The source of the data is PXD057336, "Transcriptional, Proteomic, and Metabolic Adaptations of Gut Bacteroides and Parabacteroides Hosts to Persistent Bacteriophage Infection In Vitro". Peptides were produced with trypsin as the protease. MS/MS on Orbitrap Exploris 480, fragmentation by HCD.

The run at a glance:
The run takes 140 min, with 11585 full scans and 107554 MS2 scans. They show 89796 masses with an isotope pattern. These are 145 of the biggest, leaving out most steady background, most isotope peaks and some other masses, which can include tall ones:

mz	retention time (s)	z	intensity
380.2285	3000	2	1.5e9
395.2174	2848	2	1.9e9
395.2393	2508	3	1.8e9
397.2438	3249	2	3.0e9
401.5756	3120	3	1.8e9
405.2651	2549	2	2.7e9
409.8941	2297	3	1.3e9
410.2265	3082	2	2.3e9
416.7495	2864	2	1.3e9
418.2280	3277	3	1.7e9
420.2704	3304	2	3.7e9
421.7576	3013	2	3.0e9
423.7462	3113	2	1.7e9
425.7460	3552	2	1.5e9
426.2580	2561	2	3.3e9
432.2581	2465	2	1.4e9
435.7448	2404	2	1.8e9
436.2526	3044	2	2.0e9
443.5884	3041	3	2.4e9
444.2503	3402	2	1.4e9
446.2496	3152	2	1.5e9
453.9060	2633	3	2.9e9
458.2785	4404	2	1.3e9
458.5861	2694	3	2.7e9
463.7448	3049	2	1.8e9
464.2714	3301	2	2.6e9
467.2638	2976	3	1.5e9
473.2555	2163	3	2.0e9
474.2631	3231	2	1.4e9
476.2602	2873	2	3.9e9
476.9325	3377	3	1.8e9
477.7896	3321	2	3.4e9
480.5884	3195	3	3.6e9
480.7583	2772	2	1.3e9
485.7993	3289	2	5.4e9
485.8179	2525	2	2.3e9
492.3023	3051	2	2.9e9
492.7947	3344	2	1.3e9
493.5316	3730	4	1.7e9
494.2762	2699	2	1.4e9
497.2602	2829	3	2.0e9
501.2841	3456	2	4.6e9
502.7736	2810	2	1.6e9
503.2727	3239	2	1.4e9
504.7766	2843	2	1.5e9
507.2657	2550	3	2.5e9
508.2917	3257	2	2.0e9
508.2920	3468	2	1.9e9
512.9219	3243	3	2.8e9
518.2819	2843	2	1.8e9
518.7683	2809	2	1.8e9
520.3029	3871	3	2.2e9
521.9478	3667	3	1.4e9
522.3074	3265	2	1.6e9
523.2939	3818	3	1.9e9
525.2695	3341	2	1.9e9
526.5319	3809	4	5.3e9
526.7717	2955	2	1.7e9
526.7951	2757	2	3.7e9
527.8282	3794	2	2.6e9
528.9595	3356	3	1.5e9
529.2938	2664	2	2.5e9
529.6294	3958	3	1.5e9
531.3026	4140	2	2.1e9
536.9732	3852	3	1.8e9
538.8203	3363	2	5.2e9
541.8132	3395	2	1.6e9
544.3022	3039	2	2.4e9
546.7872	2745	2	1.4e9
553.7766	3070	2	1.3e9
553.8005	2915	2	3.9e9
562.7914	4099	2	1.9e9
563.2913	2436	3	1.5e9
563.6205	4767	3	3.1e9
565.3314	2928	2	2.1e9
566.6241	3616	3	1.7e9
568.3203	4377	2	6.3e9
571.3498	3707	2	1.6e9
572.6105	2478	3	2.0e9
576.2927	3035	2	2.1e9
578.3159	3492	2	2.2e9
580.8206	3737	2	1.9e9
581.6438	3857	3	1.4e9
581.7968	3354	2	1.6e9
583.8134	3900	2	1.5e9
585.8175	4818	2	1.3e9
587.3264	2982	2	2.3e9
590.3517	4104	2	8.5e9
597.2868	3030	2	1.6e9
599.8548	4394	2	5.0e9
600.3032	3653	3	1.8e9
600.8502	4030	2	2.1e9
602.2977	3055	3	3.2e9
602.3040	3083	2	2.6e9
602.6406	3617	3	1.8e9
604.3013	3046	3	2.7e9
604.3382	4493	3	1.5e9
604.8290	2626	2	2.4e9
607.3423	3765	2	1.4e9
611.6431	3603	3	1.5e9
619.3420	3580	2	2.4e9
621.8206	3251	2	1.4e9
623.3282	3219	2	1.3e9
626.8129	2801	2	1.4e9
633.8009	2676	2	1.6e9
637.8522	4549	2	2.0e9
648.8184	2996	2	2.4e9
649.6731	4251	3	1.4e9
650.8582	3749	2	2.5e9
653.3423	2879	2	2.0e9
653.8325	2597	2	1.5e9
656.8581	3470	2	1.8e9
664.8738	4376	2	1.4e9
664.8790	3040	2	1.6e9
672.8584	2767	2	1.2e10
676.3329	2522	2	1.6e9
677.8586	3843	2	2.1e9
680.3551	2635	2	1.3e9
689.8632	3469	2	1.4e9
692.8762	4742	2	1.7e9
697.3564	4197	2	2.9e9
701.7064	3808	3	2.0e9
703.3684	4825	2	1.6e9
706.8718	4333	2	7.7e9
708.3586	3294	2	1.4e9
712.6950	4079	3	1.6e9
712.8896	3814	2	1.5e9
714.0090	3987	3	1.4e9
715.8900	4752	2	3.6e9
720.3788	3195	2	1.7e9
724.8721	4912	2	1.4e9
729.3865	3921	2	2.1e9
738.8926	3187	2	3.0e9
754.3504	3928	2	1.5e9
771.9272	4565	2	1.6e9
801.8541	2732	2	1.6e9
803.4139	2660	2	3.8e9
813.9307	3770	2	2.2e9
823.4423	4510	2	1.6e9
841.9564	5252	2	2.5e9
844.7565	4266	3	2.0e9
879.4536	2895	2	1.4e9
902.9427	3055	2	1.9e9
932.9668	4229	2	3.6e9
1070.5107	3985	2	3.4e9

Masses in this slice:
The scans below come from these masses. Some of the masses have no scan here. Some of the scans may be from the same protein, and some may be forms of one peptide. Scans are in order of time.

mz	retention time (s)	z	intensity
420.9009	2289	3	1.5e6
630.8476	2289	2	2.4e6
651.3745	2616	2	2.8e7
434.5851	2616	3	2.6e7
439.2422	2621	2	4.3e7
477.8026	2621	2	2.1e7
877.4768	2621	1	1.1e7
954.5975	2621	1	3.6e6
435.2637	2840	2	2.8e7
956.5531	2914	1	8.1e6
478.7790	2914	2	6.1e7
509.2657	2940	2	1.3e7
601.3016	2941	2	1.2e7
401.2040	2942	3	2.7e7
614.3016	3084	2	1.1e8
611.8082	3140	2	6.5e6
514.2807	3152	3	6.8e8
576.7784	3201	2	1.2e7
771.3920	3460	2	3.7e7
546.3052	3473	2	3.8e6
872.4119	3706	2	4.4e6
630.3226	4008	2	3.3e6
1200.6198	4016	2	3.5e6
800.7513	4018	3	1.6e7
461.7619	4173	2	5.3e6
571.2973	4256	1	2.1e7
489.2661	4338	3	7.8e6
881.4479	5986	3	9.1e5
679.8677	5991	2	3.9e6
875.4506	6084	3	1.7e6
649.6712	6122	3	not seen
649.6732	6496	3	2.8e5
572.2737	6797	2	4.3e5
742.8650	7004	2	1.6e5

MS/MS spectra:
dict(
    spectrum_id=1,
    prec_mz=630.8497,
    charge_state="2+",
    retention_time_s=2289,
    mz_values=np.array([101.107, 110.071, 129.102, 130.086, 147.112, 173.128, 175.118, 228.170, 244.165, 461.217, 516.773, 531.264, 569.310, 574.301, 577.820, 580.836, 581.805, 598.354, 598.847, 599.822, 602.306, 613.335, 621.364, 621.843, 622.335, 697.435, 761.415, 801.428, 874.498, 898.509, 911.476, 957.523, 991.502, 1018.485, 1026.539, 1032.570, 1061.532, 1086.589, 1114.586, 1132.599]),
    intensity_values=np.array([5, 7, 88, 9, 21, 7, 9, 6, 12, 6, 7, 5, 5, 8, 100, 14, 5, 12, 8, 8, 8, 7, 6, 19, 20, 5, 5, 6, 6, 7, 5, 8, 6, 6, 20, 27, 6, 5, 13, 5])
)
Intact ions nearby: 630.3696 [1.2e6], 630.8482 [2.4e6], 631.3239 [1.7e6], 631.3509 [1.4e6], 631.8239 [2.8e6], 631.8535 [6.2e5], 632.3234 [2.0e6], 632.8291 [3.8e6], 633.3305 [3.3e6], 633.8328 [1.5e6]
ID: IRGVGTLSNSEK - 90%
Fragment assignments:
- 101.107: immonium K
- 129.102: y1-H2O
- 130.086: y1-NH3
- 147.112: y1
- 574.301: y11++
- 621.843: precursor-H2O++
- 622.335: precursor-NH3++
- 697.435: b7
- 898.509: b9
- 991.502: y10
- 1086.589: a11
- 1114.586: b11

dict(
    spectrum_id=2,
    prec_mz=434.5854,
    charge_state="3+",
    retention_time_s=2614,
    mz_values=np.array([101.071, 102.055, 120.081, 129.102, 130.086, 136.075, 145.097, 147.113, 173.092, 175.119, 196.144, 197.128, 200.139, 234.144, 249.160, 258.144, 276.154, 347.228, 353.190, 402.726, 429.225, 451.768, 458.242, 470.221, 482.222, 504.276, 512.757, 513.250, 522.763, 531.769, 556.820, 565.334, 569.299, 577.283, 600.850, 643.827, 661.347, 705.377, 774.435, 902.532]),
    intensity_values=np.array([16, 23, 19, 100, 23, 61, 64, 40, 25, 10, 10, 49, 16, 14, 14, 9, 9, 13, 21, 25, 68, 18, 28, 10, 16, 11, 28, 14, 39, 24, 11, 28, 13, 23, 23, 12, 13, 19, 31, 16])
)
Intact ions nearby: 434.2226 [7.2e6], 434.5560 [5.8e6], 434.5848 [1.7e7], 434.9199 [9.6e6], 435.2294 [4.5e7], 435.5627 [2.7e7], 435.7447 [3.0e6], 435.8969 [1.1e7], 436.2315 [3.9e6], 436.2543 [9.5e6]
ID: TANLKLEQSGIK - 99%
Fragment assignments:
- 101.071: immonium Q
- 102.055: immonium E
- 129.102: y1-H2O
- 130.086: y1-NH3
- 145.097: a2
- 147.113: y1
- 173.092: b2
- 258.144: y5-NH3++
- 451.768: y8++
- 556.820: y10-NH3++
- 565.334: y10++
- 600.850: y11++
- 661.347: y6
- 774.435: y7
- 902.532: y8

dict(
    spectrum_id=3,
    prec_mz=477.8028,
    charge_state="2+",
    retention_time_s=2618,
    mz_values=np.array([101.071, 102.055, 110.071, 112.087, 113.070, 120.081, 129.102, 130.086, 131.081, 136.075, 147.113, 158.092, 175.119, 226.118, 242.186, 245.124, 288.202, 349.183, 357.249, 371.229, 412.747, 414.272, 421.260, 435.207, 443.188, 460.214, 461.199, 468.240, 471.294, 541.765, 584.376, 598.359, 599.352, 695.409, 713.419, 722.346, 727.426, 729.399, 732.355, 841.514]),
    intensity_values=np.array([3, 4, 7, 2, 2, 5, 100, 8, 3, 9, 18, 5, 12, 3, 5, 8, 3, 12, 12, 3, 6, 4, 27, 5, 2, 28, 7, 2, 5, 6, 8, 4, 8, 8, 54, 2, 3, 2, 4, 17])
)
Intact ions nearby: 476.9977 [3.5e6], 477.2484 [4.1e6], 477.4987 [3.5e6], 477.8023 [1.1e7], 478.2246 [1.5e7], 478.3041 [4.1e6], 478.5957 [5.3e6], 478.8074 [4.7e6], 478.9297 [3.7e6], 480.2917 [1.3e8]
ID: IKEINPLK - 99%
Fragment assignments:
- 102.055: immonium E
- 129.102: y1-H2O
- 130.086: y1-NH3
- 147.113: y1
- 242.186: b2
- 357.249: y3
- 371.229: b3
- 412.747: y7-NH3++
- 421.260: y7++
- 471.294: y4
- 584.376: y5
- 598.359: b5
- 695.409: b6
- 713.419: y6
- 841.514: y7

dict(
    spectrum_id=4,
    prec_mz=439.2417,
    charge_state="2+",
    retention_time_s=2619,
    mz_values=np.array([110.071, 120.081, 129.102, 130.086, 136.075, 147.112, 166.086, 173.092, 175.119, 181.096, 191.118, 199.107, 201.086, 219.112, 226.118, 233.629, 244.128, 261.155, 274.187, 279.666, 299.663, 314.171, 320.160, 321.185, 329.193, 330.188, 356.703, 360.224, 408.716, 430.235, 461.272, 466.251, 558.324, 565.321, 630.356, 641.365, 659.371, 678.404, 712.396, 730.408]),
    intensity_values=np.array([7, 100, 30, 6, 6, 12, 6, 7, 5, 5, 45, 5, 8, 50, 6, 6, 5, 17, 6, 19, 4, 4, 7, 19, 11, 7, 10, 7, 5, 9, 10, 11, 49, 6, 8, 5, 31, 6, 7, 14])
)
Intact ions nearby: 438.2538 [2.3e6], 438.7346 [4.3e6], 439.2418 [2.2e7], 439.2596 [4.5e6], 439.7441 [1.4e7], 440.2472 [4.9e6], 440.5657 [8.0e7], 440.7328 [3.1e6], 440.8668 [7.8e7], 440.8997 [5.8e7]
ID: FATPTVNK - 99%
Fragment assignments:
- 120.081: immonium F
- 129.102: y1-H2O
- 130.086: y1-NH3
- 147.112: y1
- 173.092: int. AT
- 181.096: int. TP-H2O
- 191.118: a2
- 199.107: int. TP
- 219.112: b2
- 244.128: y2-NH3
- 261.155: y2
- 279.666: y5++
- 320.160: b3
- 321.185: y6-H2O++
- 330.188: y6++
- 356.703: y7-H2O++
- 360.224: y3
- 430.235: precursor-H2O++
- 461.272: y4
- 558.324: y5
- 641.365: y6-H2O
- 659.371: y6
- 712.396: y7-H2O
- 730.408: y7

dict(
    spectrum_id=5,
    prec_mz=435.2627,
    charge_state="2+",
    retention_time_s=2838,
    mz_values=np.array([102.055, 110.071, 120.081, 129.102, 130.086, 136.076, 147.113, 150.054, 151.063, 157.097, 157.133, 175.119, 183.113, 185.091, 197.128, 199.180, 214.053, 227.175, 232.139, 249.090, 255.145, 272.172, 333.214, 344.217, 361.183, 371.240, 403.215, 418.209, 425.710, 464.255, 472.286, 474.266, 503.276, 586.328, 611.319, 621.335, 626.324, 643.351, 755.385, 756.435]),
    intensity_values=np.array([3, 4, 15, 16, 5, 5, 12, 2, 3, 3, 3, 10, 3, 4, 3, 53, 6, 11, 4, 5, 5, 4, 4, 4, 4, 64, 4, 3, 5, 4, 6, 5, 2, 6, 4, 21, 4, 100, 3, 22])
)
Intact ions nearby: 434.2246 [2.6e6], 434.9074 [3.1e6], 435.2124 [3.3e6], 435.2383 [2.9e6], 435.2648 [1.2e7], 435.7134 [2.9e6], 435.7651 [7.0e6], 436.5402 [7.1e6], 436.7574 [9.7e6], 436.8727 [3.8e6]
ID: IIGNSLPR - 99%
Fragment assignments:
- 175.119: y1
- 199.180: a2
- 227.175: b2
- 255.145: y2-NH3
- 272.172: y2
- 472.286: y4
- 586.328: y5
- 626.324: y6-NH3
- 643.351: y6
- 756.435: y7

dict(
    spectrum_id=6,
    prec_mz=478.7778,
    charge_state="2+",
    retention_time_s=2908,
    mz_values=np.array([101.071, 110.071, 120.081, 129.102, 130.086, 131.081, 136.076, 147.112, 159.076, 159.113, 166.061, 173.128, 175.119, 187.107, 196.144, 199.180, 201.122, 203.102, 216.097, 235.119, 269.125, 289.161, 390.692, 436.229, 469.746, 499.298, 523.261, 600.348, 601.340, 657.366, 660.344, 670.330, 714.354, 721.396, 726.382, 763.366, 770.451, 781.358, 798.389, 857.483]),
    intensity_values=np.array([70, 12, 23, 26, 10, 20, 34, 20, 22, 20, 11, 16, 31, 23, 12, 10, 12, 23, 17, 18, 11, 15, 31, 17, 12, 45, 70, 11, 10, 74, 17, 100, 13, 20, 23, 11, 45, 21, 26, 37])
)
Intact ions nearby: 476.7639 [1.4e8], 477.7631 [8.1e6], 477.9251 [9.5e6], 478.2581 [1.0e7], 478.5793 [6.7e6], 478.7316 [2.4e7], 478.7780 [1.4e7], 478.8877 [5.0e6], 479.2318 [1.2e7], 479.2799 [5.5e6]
ID: VSLGTPQVR - 99%
Fragment assignments:
- 101.071: immonium Q
- 159.113: a2
- 175.119: y1
- 187.107: b2
- 499.298: y4
- 600.348: y5
- 657.366: y6
- 770.451: y7
- 857.483: y8
Further peaks fit a co-eluting peptide: ASQFSFNR [z=2] - b2 159.076, y2 289.161, y3 436.229, y4 523.261, y5 670.330, y6 798.389

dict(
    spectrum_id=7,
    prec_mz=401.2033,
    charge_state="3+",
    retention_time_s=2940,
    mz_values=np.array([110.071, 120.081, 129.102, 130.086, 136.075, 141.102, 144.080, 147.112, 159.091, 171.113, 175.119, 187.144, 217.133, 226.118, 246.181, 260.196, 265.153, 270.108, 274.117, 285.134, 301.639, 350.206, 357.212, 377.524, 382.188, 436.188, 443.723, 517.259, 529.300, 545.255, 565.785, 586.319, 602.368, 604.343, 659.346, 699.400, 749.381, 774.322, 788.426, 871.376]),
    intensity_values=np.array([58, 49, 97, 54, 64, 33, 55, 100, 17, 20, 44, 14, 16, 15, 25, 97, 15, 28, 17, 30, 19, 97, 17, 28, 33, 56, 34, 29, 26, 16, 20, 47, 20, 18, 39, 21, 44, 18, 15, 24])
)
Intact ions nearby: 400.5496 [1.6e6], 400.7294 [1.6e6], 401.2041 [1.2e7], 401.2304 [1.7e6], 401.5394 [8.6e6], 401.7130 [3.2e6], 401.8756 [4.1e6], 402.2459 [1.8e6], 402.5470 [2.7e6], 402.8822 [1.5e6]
ID: APFHYGPGDIK - 99%
Fragment assignments:
- 110.071: immonium H
- 120.081: immonium F
- 129.102: y1-H2O
- 130.086: y1-NH3
- 136.075: immonium Y
- 141.102: a2
- 147.112: y1
- 260.196: y2
- 265.153: y5++
- 270.108: int. PGD
- 285.134: int. FH
- 357.212: y3-H2O
- 377.524: y10+++
- 382.188: int. PFH
- 443.723: y8++
- 517.259: y9++
- 529.300: y5
- 565.785: y10++
- 586.319: y6
- 749.381: y7

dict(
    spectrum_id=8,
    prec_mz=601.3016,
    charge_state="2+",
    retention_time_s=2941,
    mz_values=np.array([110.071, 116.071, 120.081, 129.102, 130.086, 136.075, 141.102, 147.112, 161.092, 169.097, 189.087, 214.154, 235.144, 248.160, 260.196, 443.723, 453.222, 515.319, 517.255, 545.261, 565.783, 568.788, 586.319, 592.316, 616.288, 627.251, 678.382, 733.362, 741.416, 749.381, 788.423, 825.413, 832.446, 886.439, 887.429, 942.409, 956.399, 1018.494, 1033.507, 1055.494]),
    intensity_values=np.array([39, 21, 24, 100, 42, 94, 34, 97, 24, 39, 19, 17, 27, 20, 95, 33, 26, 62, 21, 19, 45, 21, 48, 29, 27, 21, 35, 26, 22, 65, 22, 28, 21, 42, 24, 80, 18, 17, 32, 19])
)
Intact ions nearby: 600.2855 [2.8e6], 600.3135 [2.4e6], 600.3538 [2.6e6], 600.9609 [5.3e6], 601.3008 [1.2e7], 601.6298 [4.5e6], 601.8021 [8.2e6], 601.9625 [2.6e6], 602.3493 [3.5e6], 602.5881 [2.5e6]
The same neutral mass as scan 7, in a different charge state and at about the same time. Shared peaks include scan 7's y1, y2, y6, y7, y8++, y9++ and y10++.
ID: APFHYGPGDIK - 99%
Fragment assignments:
- 110.071: immonium H
- 120.081: immonium F
- 129.102: y1-H2O
- 130.086: y1-NH3
- 136.075: immonium Y
- 141.102: a2
- 147.112: y1
- 169.097: b2
- 260.196: y2
- 443.723: y8++
- 453.222: b4
- 517.255: y9++
- 565.783: y10++
- 586.319: y6
- 616.288: b5
- 749.381: y7
- 886.439: y8
- 942.409: b9
- 1033.507: y9
- 1055.494: b10

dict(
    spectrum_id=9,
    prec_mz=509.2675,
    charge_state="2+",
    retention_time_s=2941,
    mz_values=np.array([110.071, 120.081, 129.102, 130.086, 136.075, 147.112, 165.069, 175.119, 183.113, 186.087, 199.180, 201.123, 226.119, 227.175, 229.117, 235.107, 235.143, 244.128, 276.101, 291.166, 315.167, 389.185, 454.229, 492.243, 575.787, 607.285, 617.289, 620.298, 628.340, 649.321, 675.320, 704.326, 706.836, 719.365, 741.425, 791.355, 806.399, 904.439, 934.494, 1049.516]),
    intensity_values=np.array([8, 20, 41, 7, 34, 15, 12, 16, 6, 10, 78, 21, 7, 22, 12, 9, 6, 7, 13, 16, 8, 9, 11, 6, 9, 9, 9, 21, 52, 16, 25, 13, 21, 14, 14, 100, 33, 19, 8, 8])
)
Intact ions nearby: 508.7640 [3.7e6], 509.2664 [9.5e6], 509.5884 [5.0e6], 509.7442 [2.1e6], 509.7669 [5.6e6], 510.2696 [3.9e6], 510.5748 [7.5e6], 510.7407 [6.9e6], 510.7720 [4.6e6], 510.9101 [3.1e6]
ID: LLSSYYSGK - 99%
Fragment assignments:
- 129.102: y1-H2O
- 130.086: y1-NH3
- 136.075: immonium Y
- 147.112: y1
- 183.113: int. LS-H2O
- 199.180: a2
- 201.123: int. LS
- 227.175: b2
- 291.166: y3
- 454.229: y4
- 617.289: y5
- 704.326: y6
- 791.355: y7
- 904.439: y8
Further peaks fit a co-eluting peptide: IDFTDKSVTENTR [z=3] - y1 175.119, b2 229.117, y5 620.298, y6 719.365, y7 806.399, y8 934.494, y9 1049.516

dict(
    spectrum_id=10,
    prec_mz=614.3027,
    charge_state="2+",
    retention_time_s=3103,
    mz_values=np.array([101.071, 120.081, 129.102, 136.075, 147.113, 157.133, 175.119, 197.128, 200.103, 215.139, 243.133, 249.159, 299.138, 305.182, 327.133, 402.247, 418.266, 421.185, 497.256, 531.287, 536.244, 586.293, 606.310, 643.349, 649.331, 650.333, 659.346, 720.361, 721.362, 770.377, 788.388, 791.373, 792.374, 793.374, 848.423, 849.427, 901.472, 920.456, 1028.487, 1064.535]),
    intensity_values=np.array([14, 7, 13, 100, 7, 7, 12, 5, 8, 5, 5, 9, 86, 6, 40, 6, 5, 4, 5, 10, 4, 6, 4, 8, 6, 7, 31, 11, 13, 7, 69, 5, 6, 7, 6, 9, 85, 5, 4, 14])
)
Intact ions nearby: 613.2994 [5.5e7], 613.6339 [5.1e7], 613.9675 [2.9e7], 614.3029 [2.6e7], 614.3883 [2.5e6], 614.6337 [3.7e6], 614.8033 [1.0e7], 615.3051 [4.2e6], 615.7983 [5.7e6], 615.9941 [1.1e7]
ID: YYIEQENIR - 99%
Fragment assignments:
- 101.071: immonium Q
- 136.075: immonium Y
- 175.119: y1
- 215.139: int. IE-CO
- 243.133: int. IE
- 299.138: a2
- 327.133: b2
- 402.247: y3
- 531.287: y4
- 659.346: y5
- 770.377: y6-H2O
- 788.388: y6
- 901.472: y7
- 1064.535: y8
Further peaks fit a co-eluting peptide: YRSELAQAQADLANC(cam)K [z=3] - y1 147.113, y3 421.185, b4 536.244, b5 649.331, b6 720.361, y7 791.373, b7 848.423

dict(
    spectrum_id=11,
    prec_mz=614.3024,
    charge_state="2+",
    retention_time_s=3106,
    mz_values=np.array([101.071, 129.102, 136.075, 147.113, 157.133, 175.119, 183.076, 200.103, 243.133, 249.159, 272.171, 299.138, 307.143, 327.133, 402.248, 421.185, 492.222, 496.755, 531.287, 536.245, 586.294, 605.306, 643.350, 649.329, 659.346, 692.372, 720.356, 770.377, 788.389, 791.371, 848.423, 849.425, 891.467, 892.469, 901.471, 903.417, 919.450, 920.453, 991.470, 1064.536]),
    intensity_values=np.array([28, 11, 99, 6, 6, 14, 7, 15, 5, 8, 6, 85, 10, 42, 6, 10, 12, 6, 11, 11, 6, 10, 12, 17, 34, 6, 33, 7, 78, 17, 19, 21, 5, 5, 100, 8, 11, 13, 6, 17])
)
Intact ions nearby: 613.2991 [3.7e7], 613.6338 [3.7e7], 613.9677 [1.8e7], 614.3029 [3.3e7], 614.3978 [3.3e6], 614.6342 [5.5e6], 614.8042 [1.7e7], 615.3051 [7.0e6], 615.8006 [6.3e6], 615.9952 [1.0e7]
The same precursor as scan 10 and at about the same time. Shared peaks include scan 10's b2, y1, y3, y4, y5, y6, y7 and y8.
ID: YYIEQENIR - 99%
Fragment assignments:
- 101.071: immonium Q
- 136.075: immonium Y
- 175.119: y1
- 243.133: int. IE
- 299.138: a2
- 327.133: b2
- 402.248: y3
- 531.287: y4
- 659.346: y5
- 770.377: y6-H2O
- 788.389: y6
- 901.471: y7
- 1064.536: y8
Further peaks fit a co-eluting peptide: YRSELAQAQADLANC(cam)K [z=3] - y1 147.113, y2 307.143, y3 421.185, y4 492.222, b4 536.245, y5 605.306, b5 649.329, y7 791.371, b7 848.423

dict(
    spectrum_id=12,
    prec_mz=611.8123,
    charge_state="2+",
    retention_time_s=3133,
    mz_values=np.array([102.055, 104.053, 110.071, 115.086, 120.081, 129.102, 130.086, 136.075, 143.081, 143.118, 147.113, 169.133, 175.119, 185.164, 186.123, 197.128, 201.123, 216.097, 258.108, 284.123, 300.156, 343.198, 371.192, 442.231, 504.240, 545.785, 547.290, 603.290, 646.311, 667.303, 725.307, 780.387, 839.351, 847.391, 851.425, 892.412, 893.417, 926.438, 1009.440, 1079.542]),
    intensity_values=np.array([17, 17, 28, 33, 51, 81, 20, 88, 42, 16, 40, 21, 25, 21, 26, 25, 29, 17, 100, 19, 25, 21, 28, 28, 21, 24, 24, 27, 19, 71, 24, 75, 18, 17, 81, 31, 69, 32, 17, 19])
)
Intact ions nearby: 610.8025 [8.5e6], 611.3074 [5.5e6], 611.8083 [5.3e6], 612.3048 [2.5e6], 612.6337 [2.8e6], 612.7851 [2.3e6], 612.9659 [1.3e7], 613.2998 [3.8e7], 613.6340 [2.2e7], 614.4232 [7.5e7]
ID: AADLAIYDNQK at M+1 - 99%
Fragment assignments:
- 115.086: a2
- 129.102: y1-H2O
- 130.086: y1-NH3
- 136.075: immonium Y
- 143.081: b2
- 147.113: y1
- 258.108: b3
- 300.156: int. ADL
- 343.198: a4
- 371.192: b4
- 442.231: b5
- 504.240: y4
- 667.303: y5
- 780.387: y6
- 851.425: y7
- 1079.542: y9

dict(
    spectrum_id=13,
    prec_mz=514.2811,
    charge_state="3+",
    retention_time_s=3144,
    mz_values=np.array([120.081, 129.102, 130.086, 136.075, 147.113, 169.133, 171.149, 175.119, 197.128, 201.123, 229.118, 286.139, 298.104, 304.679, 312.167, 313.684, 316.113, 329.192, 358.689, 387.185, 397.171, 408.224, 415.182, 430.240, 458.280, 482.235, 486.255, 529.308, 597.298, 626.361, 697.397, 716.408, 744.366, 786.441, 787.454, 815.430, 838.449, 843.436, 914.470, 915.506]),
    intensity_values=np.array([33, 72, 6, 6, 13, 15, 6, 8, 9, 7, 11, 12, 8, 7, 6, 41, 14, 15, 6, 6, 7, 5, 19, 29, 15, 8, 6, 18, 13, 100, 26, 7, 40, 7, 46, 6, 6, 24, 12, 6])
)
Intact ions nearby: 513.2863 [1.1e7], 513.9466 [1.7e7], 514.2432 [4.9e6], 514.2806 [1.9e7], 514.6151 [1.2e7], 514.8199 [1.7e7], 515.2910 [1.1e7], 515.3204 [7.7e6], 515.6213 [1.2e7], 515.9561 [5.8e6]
ID: unidentified
Some peaks fit a peptide that may have been co-isolated: GKGAPEGFVAPVTPGR [z=3] - y1 175.119, y3 329.192, y4 430.240, y5 529.308, b7 597.298, y6 626.361, y7 697.397, b8 744.366, b9 843.436, b10 914.470

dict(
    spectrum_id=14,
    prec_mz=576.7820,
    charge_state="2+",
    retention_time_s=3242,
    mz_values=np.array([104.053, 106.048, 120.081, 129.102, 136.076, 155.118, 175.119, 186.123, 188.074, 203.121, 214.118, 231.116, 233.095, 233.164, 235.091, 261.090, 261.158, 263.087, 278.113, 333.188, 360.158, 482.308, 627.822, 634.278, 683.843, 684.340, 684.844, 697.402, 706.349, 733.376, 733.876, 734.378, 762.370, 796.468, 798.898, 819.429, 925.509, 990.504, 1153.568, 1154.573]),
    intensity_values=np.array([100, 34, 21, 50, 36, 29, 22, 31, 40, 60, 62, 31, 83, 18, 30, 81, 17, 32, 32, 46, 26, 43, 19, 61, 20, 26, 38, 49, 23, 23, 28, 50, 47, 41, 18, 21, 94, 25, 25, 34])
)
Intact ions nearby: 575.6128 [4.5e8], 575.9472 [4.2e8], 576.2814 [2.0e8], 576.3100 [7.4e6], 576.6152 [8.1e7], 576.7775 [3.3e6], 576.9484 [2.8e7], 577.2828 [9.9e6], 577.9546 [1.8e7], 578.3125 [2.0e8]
ID: no confident match

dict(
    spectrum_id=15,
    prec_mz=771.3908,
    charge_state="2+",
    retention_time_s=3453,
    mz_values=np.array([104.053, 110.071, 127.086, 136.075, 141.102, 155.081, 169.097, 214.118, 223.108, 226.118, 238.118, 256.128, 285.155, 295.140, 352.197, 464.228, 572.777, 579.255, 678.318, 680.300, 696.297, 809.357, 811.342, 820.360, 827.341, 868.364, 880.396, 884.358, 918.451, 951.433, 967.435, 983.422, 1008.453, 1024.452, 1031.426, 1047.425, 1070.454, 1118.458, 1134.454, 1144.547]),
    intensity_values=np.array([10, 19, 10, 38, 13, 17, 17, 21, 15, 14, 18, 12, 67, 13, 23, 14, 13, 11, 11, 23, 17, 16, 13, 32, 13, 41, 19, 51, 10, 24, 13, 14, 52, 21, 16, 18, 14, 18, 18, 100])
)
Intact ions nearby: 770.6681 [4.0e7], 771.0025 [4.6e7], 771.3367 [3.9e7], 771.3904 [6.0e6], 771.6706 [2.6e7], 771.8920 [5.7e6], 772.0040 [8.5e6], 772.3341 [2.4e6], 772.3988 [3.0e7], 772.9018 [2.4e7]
ID: VNALPESPTEVTER - 90%
Fragment assignments:
- 214.118: b2
- 285.155: b3
- 572.777: y10++
- 918.451: y8
- 1144.547: y10
Further peaks fit a co-eluting peptide: TLHPDNMAAGPASYGM(ox)TDTMGR [z=3] - b3 352.197, y4 464.228, y5 579.255, b6 678.318, y6 680.300, b7 809.357, y7 827.341, b8 880.396, y8 884.358, b9 951.433, b10 1008.453, y9 1047.425, y10 1134.454

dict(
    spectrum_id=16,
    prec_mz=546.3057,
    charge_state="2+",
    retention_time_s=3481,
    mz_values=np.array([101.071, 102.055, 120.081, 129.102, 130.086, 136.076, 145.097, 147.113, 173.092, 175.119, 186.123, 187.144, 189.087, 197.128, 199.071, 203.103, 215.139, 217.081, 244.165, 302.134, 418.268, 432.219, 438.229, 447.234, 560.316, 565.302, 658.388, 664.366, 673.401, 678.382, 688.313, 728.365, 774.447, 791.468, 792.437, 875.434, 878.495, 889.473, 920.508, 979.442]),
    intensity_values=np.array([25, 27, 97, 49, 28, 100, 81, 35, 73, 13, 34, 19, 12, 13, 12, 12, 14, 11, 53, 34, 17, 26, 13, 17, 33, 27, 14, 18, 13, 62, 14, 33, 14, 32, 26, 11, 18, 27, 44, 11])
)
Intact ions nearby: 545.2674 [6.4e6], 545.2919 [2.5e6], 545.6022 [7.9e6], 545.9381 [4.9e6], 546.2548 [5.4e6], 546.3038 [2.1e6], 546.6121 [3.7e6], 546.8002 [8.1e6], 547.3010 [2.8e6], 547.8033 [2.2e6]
ID: NVSLGYTLPK - 85%
Fragment assignments:
- 129.102: y1-H2O
- 130.086: y1-NH3
- 136.076: immonium Y
- 147.113: y1
- 186.123: a2
- 244.165: y2
- 678.382: y6
- 791.468: y7
- 878.495: y8

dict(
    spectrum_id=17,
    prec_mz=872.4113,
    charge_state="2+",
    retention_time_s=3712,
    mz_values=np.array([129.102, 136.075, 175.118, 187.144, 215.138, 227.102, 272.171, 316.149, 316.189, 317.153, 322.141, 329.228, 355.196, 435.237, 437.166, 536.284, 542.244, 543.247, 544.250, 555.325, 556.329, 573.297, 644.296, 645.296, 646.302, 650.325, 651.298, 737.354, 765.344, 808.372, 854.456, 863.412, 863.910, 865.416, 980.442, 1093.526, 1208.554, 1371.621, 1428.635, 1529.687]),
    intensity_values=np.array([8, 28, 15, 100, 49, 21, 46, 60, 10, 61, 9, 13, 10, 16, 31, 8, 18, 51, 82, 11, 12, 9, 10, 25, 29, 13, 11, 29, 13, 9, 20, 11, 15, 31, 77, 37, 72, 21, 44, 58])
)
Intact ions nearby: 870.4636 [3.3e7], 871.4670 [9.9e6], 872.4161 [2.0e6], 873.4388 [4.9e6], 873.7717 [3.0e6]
ID: TITGYDIDQSNTYPR - 99%
Fragment assignments:
- 136.075: immonium Y
- 175.118: y1
- 187.144: a2
- 215.138: b2
- 272.171: y2
- 316.189: b3
- 322.141: int. TGY
- 355.196: b4-H2O
- 435.237: y3
- 437.166: int. TGYD
- 536.284: y4
- 650.325: y5
- 651.298: b6
- 737.354: y6
- 765.344: y13++
- 863.412: precursor-H2O++
- 863.910: precursor-NH3++
- 865.416: y7
- 980.442: y8
- 1093.526: y9
- 1208.554: b11
- 1371.621: y11
- 1428.635: y12
- 1529.687: y13

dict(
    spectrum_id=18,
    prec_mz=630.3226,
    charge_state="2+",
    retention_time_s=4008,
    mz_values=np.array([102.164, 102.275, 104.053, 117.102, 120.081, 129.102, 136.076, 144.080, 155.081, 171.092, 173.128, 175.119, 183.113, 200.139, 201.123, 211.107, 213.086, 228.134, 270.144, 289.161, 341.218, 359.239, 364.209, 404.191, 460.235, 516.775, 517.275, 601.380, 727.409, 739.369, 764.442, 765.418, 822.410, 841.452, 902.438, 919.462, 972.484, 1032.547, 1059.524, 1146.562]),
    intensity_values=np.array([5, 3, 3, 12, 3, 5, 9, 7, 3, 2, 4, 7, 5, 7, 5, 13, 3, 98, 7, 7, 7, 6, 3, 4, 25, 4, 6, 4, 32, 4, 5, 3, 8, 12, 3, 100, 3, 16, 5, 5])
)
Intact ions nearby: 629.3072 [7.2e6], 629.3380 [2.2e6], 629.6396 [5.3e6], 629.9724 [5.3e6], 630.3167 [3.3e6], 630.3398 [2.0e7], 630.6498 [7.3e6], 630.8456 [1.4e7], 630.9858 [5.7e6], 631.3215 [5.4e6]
ID: LSSMNPLLDGGR - 99%
Fragment assignments:
- 104.053: immonium M
- 173.128: a2
- 175.119: y1
- 183.113: b2-H2O
- 201.123: b2
- 270.144: b3-H2O
- 289.161: y3
- 364.209: y7++
- 404.191: y4
- 517.275: y5
- 727.409: y7
- 841.452: y8
- 972.484: y9
- 1059.524: y10
- 1146.562: y11
Further peaks fit a co-eluting peptide: VQIPGYQDALR [z=2] - b2 228.134, b3 341.218, y3 359.239, y7 822.410, y8 919.462, y9 1032.547

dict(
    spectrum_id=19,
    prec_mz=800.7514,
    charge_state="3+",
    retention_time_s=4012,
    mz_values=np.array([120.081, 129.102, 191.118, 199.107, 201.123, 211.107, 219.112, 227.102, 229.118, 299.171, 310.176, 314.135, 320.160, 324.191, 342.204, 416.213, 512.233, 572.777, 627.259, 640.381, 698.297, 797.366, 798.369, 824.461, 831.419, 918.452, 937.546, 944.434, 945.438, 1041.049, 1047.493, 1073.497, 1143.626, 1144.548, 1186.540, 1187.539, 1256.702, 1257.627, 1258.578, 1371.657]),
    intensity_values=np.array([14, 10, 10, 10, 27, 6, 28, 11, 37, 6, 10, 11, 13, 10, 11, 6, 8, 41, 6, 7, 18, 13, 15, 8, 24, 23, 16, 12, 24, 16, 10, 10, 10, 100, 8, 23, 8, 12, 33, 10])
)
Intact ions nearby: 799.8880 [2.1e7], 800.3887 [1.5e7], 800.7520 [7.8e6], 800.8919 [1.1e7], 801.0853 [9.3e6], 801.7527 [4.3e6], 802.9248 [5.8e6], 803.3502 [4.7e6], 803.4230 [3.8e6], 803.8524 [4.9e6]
Relative to scan 15, this peptide measures about 858.47 Da heavier. Recurring here: that scan's y8, y10 and y10++.
ID: FATPTVNKVNALPESPTEVTER - 90%
Fragment assignments:
- 120.081: immonium F
- 191.118: a2
- 199.107: int. TP
- 201.123: int. TV
- 219.112: b2
- 227.102: int. PE
- 299.171: int. NAL
- 314.135: int. PES
- 320.160: b3
- 416.213: y7++
- 572.777: y10++
- 831.419: y7
- 918.452: y8
- 1041.049: y19++
- 1047.493: y9
- 1144.548: y10
- 1256.702: b12
- 1257.627: y11
Further peaks fit a co-eluting peptide: EVIANQFVADSDYK [z=2] - b2 229.118, y2 310.176, b3 342.204, y4 512.233, y5 627.259, y6 698.297, y7 797.366, y8 944.434, y10 1186.540

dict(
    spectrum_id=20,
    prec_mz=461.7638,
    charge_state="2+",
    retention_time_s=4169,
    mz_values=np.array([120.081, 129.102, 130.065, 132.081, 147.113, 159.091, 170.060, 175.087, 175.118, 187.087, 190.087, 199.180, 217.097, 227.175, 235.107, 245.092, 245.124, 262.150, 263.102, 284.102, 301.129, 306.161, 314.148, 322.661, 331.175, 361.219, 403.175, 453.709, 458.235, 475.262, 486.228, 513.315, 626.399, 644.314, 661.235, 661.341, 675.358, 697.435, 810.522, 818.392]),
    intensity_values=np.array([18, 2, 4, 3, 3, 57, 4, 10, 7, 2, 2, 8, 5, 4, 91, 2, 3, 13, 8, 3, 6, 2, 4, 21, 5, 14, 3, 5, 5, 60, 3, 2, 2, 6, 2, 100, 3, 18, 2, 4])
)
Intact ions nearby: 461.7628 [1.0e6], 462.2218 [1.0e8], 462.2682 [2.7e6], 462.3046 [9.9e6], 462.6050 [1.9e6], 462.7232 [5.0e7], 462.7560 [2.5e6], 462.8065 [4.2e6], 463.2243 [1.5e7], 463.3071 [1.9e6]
ID: no peptide assigned

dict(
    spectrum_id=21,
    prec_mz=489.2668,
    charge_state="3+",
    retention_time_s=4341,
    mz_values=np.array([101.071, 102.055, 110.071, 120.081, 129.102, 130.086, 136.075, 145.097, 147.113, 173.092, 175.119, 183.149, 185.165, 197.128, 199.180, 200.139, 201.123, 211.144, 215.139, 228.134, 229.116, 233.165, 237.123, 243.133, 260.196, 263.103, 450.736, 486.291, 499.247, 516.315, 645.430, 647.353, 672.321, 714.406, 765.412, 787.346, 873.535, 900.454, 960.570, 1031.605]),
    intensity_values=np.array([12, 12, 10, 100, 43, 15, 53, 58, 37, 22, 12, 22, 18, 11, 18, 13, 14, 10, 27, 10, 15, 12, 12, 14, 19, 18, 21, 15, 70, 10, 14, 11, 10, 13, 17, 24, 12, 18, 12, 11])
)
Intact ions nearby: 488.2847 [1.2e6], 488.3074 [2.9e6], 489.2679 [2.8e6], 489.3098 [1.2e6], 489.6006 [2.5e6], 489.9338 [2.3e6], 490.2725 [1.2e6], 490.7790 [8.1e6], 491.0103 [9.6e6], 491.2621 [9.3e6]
ID: ELIIPLDTHVC(cam)R - 90%
Fragment assignments:
- 102.055: a1
- 110.071: immonium H
- 175.119: y1
- 215.139: a2
- 243.133: b2
- 499.247: y8++
- 672.321: y5
- 787.346: y6

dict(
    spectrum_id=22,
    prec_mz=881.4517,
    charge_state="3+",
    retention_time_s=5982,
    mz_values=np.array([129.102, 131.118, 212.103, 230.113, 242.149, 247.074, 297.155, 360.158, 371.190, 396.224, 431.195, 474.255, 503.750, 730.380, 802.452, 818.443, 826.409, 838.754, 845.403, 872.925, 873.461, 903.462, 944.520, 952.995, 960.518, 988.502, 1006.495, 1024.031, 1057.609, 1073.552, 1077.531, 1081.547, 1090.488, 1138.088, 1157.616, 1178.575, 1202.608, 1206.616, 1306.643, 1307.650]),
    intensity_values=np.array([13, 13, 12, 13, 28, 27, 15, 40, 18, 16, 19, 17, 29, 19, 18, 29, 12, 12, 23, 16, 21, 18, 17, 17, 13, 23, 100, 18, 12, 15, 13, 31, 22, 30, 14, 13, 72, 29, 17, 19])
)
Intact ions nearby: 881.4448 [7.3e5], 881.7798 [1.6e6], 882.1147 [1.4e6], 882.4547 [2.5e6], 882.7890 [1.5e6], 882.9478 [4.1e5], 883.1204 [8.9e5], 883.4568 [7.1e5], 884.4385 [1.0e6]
ID: DMLAPAQVLPNSVGATAPYDNAGTLR - 90%
Fragment assignments:
- 212.103: int. GAT-H2O
- 230.113: int. GAT
- 247.074: b2
- 297.155: int. PAQ
- 360.158: b3
- 396.224: int. PAQV
- 431.195: b4
- 503.750: y9++
- 826.409: b8
- 1006.495: y9
- 1077.531: y10
- 1178.575: y11
- 1306.643: y13
- 1307.650: y13 isotope

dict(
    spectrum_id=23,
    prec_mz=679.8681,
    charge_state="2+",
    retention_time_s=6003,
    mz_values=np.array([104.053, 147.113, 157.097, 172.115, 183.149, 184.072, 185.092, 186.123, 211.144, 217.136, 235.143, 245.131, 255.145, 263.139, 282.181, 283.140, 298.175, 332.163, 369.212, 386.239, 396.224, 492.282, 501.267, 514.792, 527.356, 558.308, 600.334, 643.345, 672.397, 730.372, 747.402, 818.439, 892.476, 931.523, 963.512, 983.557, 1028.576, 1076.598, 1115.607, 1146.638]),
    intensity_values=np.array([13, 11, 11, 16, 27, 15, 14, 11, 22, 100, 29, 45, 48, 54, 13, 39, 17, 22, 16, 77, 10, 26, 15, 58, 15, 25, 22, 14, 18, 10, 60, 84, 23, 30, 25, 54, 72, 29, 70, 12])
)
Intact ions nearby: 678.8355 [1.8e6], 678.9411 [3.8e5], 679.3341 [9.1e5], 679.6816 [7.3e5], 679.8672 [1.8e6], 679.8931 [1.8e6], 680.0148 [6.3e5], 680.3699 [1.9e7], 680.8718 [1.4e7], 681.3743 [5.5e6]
ID: none found
Some peaks fit a peptide that may have been co-isolated: MISPLAFVDPAAK [z=2] - y1 147.113, b2 245.131, b3 332.163, y4 386.239, y5 501.267, y6 600.334, y7 747.402, y8 818.439, y9 931.523, y10 1028.576, y11 1115.607

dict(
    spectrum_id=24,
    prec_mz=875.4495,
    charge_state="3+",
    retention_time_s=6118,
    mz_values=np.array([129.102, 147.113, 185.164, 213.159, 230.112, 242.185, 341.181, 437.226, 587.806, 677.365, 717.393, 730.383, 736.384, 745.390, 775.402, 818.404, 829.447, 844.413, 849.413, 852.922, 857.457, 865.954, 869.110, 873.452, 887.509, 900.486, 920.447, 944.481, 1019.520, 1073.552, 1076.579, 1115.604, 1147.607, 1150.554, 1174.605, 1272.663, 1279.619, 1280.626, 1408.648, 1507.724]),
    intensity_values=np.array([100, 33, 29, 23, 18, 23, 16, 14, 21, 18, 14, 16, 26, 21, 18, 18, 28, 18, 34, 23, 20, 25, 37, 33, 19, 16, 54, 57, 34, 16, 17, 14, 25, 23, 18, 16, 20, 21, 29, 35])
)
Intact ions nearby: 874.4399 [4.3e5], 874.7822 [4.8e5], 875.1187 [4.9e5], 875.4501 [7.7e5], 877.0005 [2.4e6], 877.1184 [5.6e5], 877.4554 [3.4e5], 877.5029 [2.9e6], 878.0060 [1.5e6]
ID: unassigned
Some peaks fit a peptide that may have been co-isolated: IKVEEMVAGDIGC(cam)TVK [z=2] - y1 147.113, b2 242.185, y6 677.365, b6 730.383, b7 829.447, y8 849.413, b8 900.486, y9 920.447, y10 1019.520, y11 1150.554, y13 1408.648

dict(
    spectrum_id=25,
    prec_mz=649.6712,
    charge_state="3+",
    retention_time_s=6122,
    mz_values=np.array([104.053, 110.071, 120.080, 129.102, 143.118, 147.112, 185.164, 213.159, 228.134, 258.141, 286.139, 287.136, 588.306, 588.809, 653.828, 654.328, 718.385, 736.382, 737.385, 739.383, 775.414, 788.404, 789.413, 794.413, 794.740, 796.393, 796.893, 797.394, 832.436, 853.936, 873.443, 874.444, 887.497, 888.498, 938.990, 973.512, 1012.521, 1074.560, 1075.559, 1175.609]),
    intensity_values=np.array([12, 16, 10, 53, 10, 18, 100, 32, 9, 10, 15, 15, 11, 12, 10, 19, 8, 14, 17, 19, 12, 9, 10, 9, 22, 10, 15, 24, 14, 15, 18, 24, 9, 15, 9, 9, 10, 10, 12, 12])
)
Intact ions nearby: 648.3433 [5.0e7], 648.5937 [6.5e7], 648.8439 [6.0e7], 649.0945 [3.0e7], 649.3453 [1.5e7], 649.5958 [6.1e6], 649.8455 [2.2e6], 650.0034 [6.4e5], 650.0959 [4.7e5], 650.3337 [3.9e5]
ID: AQVTLSDGTTVWLNANTR - 60%
Fragment assignments:
- 588.306: y10++
- 588.809: y10++ isotope
- 874.444: y7
- 973.512: y8
- 1074.560: y9
- 1075.559: y9 isotope
- 1175.609: y10

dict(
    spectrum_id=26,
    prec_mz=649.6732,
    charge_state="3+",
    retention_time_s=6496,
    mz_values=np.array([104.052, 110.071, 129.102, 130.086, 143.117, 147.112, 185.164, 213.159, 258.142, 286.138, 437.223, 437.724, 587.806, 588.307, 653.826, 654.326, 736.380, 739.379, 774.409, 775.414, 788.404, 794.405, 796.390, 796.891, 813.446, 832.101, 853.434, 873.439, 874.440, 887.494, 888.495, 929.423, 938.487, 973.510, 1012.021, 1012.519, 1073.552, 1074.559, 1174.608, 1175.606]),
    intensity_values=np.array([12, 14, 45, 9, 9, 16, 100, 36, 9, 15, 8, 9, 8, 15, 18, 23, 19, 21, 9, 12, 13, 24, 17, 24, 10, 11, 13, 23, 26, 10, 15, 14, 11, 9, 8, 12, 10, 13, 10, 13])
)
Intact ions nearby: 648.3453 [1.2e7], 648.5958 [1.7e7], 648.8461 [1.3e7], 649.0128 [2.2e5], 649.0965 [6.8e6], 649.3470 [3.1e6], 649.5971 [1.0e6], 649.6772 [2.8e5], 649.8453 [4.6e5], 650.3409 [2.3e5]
ID: VIPYWKDATHVETYPK - 85%
Fragment assignments:
- 110.071: immonium H
- 129.102: y1-H2O
- 130.086: y1-NH3
- 147.112: y1
- 185.164: a2
- 213.159: b2
- 437.223: y7++
- 736.380: y6
- 873.439: y7
- 874.440: y7 isotope
- 973.510: b8
- 1074.559: b9
Further peaks fit a co-eluting peptide: VLNDKFGILDGLMTTVHSTTATQK [z=4] - b7 774.409, b8 887.494, y10 1073.552, y11 1174.608

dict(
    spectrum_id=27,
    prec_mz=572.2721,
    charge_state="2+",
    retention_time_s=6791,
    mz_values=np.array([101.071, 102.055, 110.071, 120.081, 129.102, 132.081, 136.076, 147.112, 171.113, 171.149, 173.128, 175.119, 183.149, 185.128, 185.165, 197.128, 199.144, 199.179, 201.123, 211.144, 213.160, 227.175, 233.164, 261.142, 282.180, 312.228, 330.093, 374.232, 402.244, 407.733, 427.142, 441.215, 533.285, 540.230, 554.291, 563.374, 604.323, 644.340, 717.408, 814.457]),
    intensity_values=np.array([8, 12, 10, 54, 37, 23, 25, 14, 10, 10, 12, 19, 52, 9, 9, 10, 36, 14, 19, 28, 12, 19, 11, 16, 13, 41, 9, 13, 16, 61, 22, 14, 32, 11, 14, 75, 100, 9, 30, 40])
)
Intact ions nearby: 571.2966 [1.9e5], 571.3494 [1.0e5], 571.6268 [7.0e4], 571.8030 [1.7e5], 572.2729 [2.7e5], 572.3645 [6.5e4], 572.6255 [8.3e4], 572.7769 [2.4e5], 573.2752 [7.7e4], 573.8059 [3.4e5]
ID: C(pyrocam)WPIAMVQR - 75%
Fragment assignments:
- 101.071: immonium Q
- 175.119: y1
- 282.180: int. PIA
- 330.093: b2
- 402.244: y3
- 407.733: y7++
- 427.142: b3
- 533.285: y4
- 540.230: b4
- 604.323: y5
- 717.408: y6
- 814.457: y7

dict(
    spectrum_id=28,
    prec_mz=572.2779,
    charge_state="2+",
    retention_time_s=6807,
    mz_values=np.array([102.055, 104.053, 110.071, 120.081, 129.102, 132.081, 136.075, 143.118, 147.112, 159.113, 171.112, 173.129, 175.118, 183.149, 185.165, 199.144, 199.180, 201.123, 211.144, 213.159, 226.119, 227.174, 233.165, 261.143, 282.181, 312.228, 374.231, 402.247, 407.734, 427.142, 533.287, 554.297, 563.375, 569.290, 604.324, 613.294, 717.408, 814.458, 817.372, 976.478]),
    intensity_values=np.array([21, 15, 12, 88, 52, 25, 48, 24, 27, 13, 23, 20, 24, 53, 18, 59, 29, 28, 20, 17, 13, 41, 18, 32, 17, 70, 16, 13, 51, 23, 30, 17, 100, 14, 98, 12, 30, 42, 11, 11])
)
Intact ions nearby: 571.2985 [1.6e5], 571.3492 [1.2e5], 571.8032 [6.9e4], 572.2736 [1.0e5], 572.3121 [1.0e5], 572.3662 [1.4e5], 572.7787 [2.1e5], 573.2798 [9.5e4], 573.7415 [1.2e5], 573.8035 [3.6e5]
ID: C(pyrocam)WPIAMVQR - 75%
Fragment assignments:
- 104.053: immonium M
- 175.118: y1
- 282.181: int. PIA
- 402.247: y3
- 407.734: y7++
- 427.142: b3
- 533.287: y4
- 604.324: y5
- 717.408: y6
- 814.458: y7

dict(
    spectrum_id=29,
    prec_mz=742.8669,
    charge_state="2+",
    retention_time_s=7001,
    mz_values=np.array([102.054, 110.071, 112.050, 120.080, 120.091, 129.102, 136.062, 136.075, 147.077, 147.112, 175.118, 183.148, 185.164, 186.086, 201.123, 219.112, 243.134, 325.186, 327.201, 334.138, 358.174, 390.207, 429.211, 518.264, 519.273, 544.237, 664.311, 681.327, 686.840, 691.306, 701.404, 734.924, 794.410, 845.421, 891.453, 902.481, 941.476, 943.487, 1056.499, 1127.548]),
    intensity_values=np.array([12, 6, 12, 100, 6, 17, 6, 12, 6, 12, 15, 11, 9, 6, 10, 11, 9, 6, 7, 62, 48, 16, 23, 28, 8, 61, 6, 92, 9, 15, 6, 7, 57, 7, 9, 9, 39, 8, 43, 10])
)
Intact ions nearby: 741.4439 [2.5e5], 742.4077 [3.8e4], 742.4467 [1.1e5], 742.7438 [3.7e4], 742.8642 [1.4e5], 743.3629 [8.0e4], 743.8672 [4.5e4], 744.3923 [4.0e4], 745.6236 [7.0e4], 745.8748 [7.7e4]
ID: (pyro)-QVFADFLYQNTR - 90%
Fragment assignments:
- 120.080: immonium F
- 136.075: immonium Y
- 175.118: y1
- 219.112: int. FA
- 334.138: int. FAD
- 358.174: b3
- 390.207: y3
- 429.211: b4
- 518.264: y4
- 544.237: b5
- 681.327: y5
- 691.306: b6
- 794.410: y6
- 941.476: y7
- 1056.499: y8
- 1127.548: y9

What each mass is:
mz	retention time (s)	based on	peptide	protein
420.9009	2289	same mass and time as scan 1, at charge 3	IRGVGTLSNSEK	TonB dependent receptor (A0A6N2X520)
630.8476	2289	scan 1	IRGVGTLSNSEK	TonB dependent receptor (A0A6N2X520)
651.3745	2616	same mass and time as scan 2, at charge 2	TANLKLEQSGIK	HpaII family restriction endonuclease (A0AAQ0RQU2)
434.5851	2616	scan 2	TANLKLEQSGIK	HpaII family restriction endonuclease (A0AAQ0RQU2)
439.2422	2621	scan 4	FATPTVNK	HpaII family restriction endonuclease (A0AAQ0RQU2)
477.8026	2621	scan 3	IKEINPLK	HpaII family restriction endonuclease (A0AAQ0RQU2)
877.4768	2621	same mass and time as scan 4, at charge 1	FATPTVNK	HpaII family restriction endonuclease (A0AAQ0RQU2)
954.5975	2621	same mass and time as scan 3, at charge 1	IKEINPLK	HpaII family restriction endonuclease (A0AAQ0RQU2)
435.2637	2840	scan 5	IIGNSLPR	TonB dependent receptor (A0A6N2X520)
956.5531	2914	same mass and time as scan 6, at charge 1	VSLGTPQVR	HpaII family restriction endonuclease (A0AAQ0RQU2)
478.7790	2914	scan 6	VSLGTPQVR	HpaII family restriction endonuclease (A0AAQ0RQU2)
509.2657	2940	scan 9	LLSSYYSGK	TonB dependent receptor (A0A6N2X520)
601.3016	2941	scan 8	APFHYGPGDIK	TonB dependent receptor (A0A6N2X520)
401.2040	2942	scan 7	APFHYGPGDIK	TonB dependent receptor (A0A6N2X520)
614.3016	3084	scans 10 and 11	YYIEQENIR	HpaII family restriction endonuclease (A0AAQ0RQU2)
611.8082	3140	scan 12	AADLAIYDNQK at M+1	TonB dependent receptor (A0A6N2X520)
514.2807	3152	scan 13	unknown	-
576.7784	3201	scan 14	unknown	-
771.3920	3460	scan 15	VNALPESPTEVTER	HpaII family restriction endonuclease (A0AAQ0RQU2)
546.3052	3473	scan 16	NVSLGYTLPK	-
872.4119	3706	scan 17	TITGYDIDQSNTYPR	TonB dependent receptor (A0A6N2X520)
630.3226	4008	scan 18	LSSMNPLLDGGR	HpaII family restriction endonuclease (A0AAQ0RQU2)
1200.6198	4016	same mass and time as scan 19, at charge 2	FATPTVNKVNALPESPTEVTER	HpaII family restriction endonuclease (A0AAQ0RQU2)
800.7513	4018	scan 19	FATPTVNKVNALPESPTEVTER	HpaII family restriction endonuclease (A0AAQ0RQU2)
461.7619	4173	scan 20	unknown	-
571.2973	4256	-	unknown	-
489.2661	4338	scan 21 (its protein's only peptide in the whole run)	ELIIPLDTHVC(cam)R	TIGR02757 family protein (A0A4V1YV96) (rests on one peptide)
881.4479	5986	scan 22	DMLAPAQVLPNSVGATAPYDNAGTLR	TonB dependent receptor (A0A6N2X520)
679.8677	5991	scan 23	unknown	-
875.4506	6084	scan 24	unknown	-
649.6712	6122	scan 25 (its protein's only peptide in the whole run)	AQVTLSDGTTVWLNANTR (uncertain)	DUF4974 domain-containing protein (A0A7J5Q0A9), if the peptide is right (rests on one peptide)
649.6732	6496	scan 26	VIPYWKDATHVETYPK	-
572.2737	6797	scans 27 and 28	C(pyrocam)WPIAMVQR (uncertain)	HpaII family restriction endonuclease (A0AAQ0RQU2), if the peptide is right
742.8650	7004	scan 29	(pyro)-QVFADFLYQNTR	HpaII family restriction endonuclease (A0AAQ0RQU2)

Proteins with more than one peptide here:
- Scans 1, 5, 7, 8, 9, 12, 17 and 22: 7 peptides of TonB dependent receptor (BILFYP9_04245, A0A6N2X520, Bacteroides intestinalis). These scans cover residues 191-202, 782-807, 848-856, 899-909, 934-941, 982-992 and 1005-1019 of its 1130 residues.
- Scans 2, 3, 4, 6, 10, 11, 15, 18, 19 and 29: 9 peptides of HpaII family restriction endonuclease (DWX27_20740, A0AAQ0RQU2, Bacteroides intestinalis). These scans cover residues 25-33, 56-64, 159-204, 262-269 and 330-341 of its 375 residues. Scans 27 and 28 may belong here too.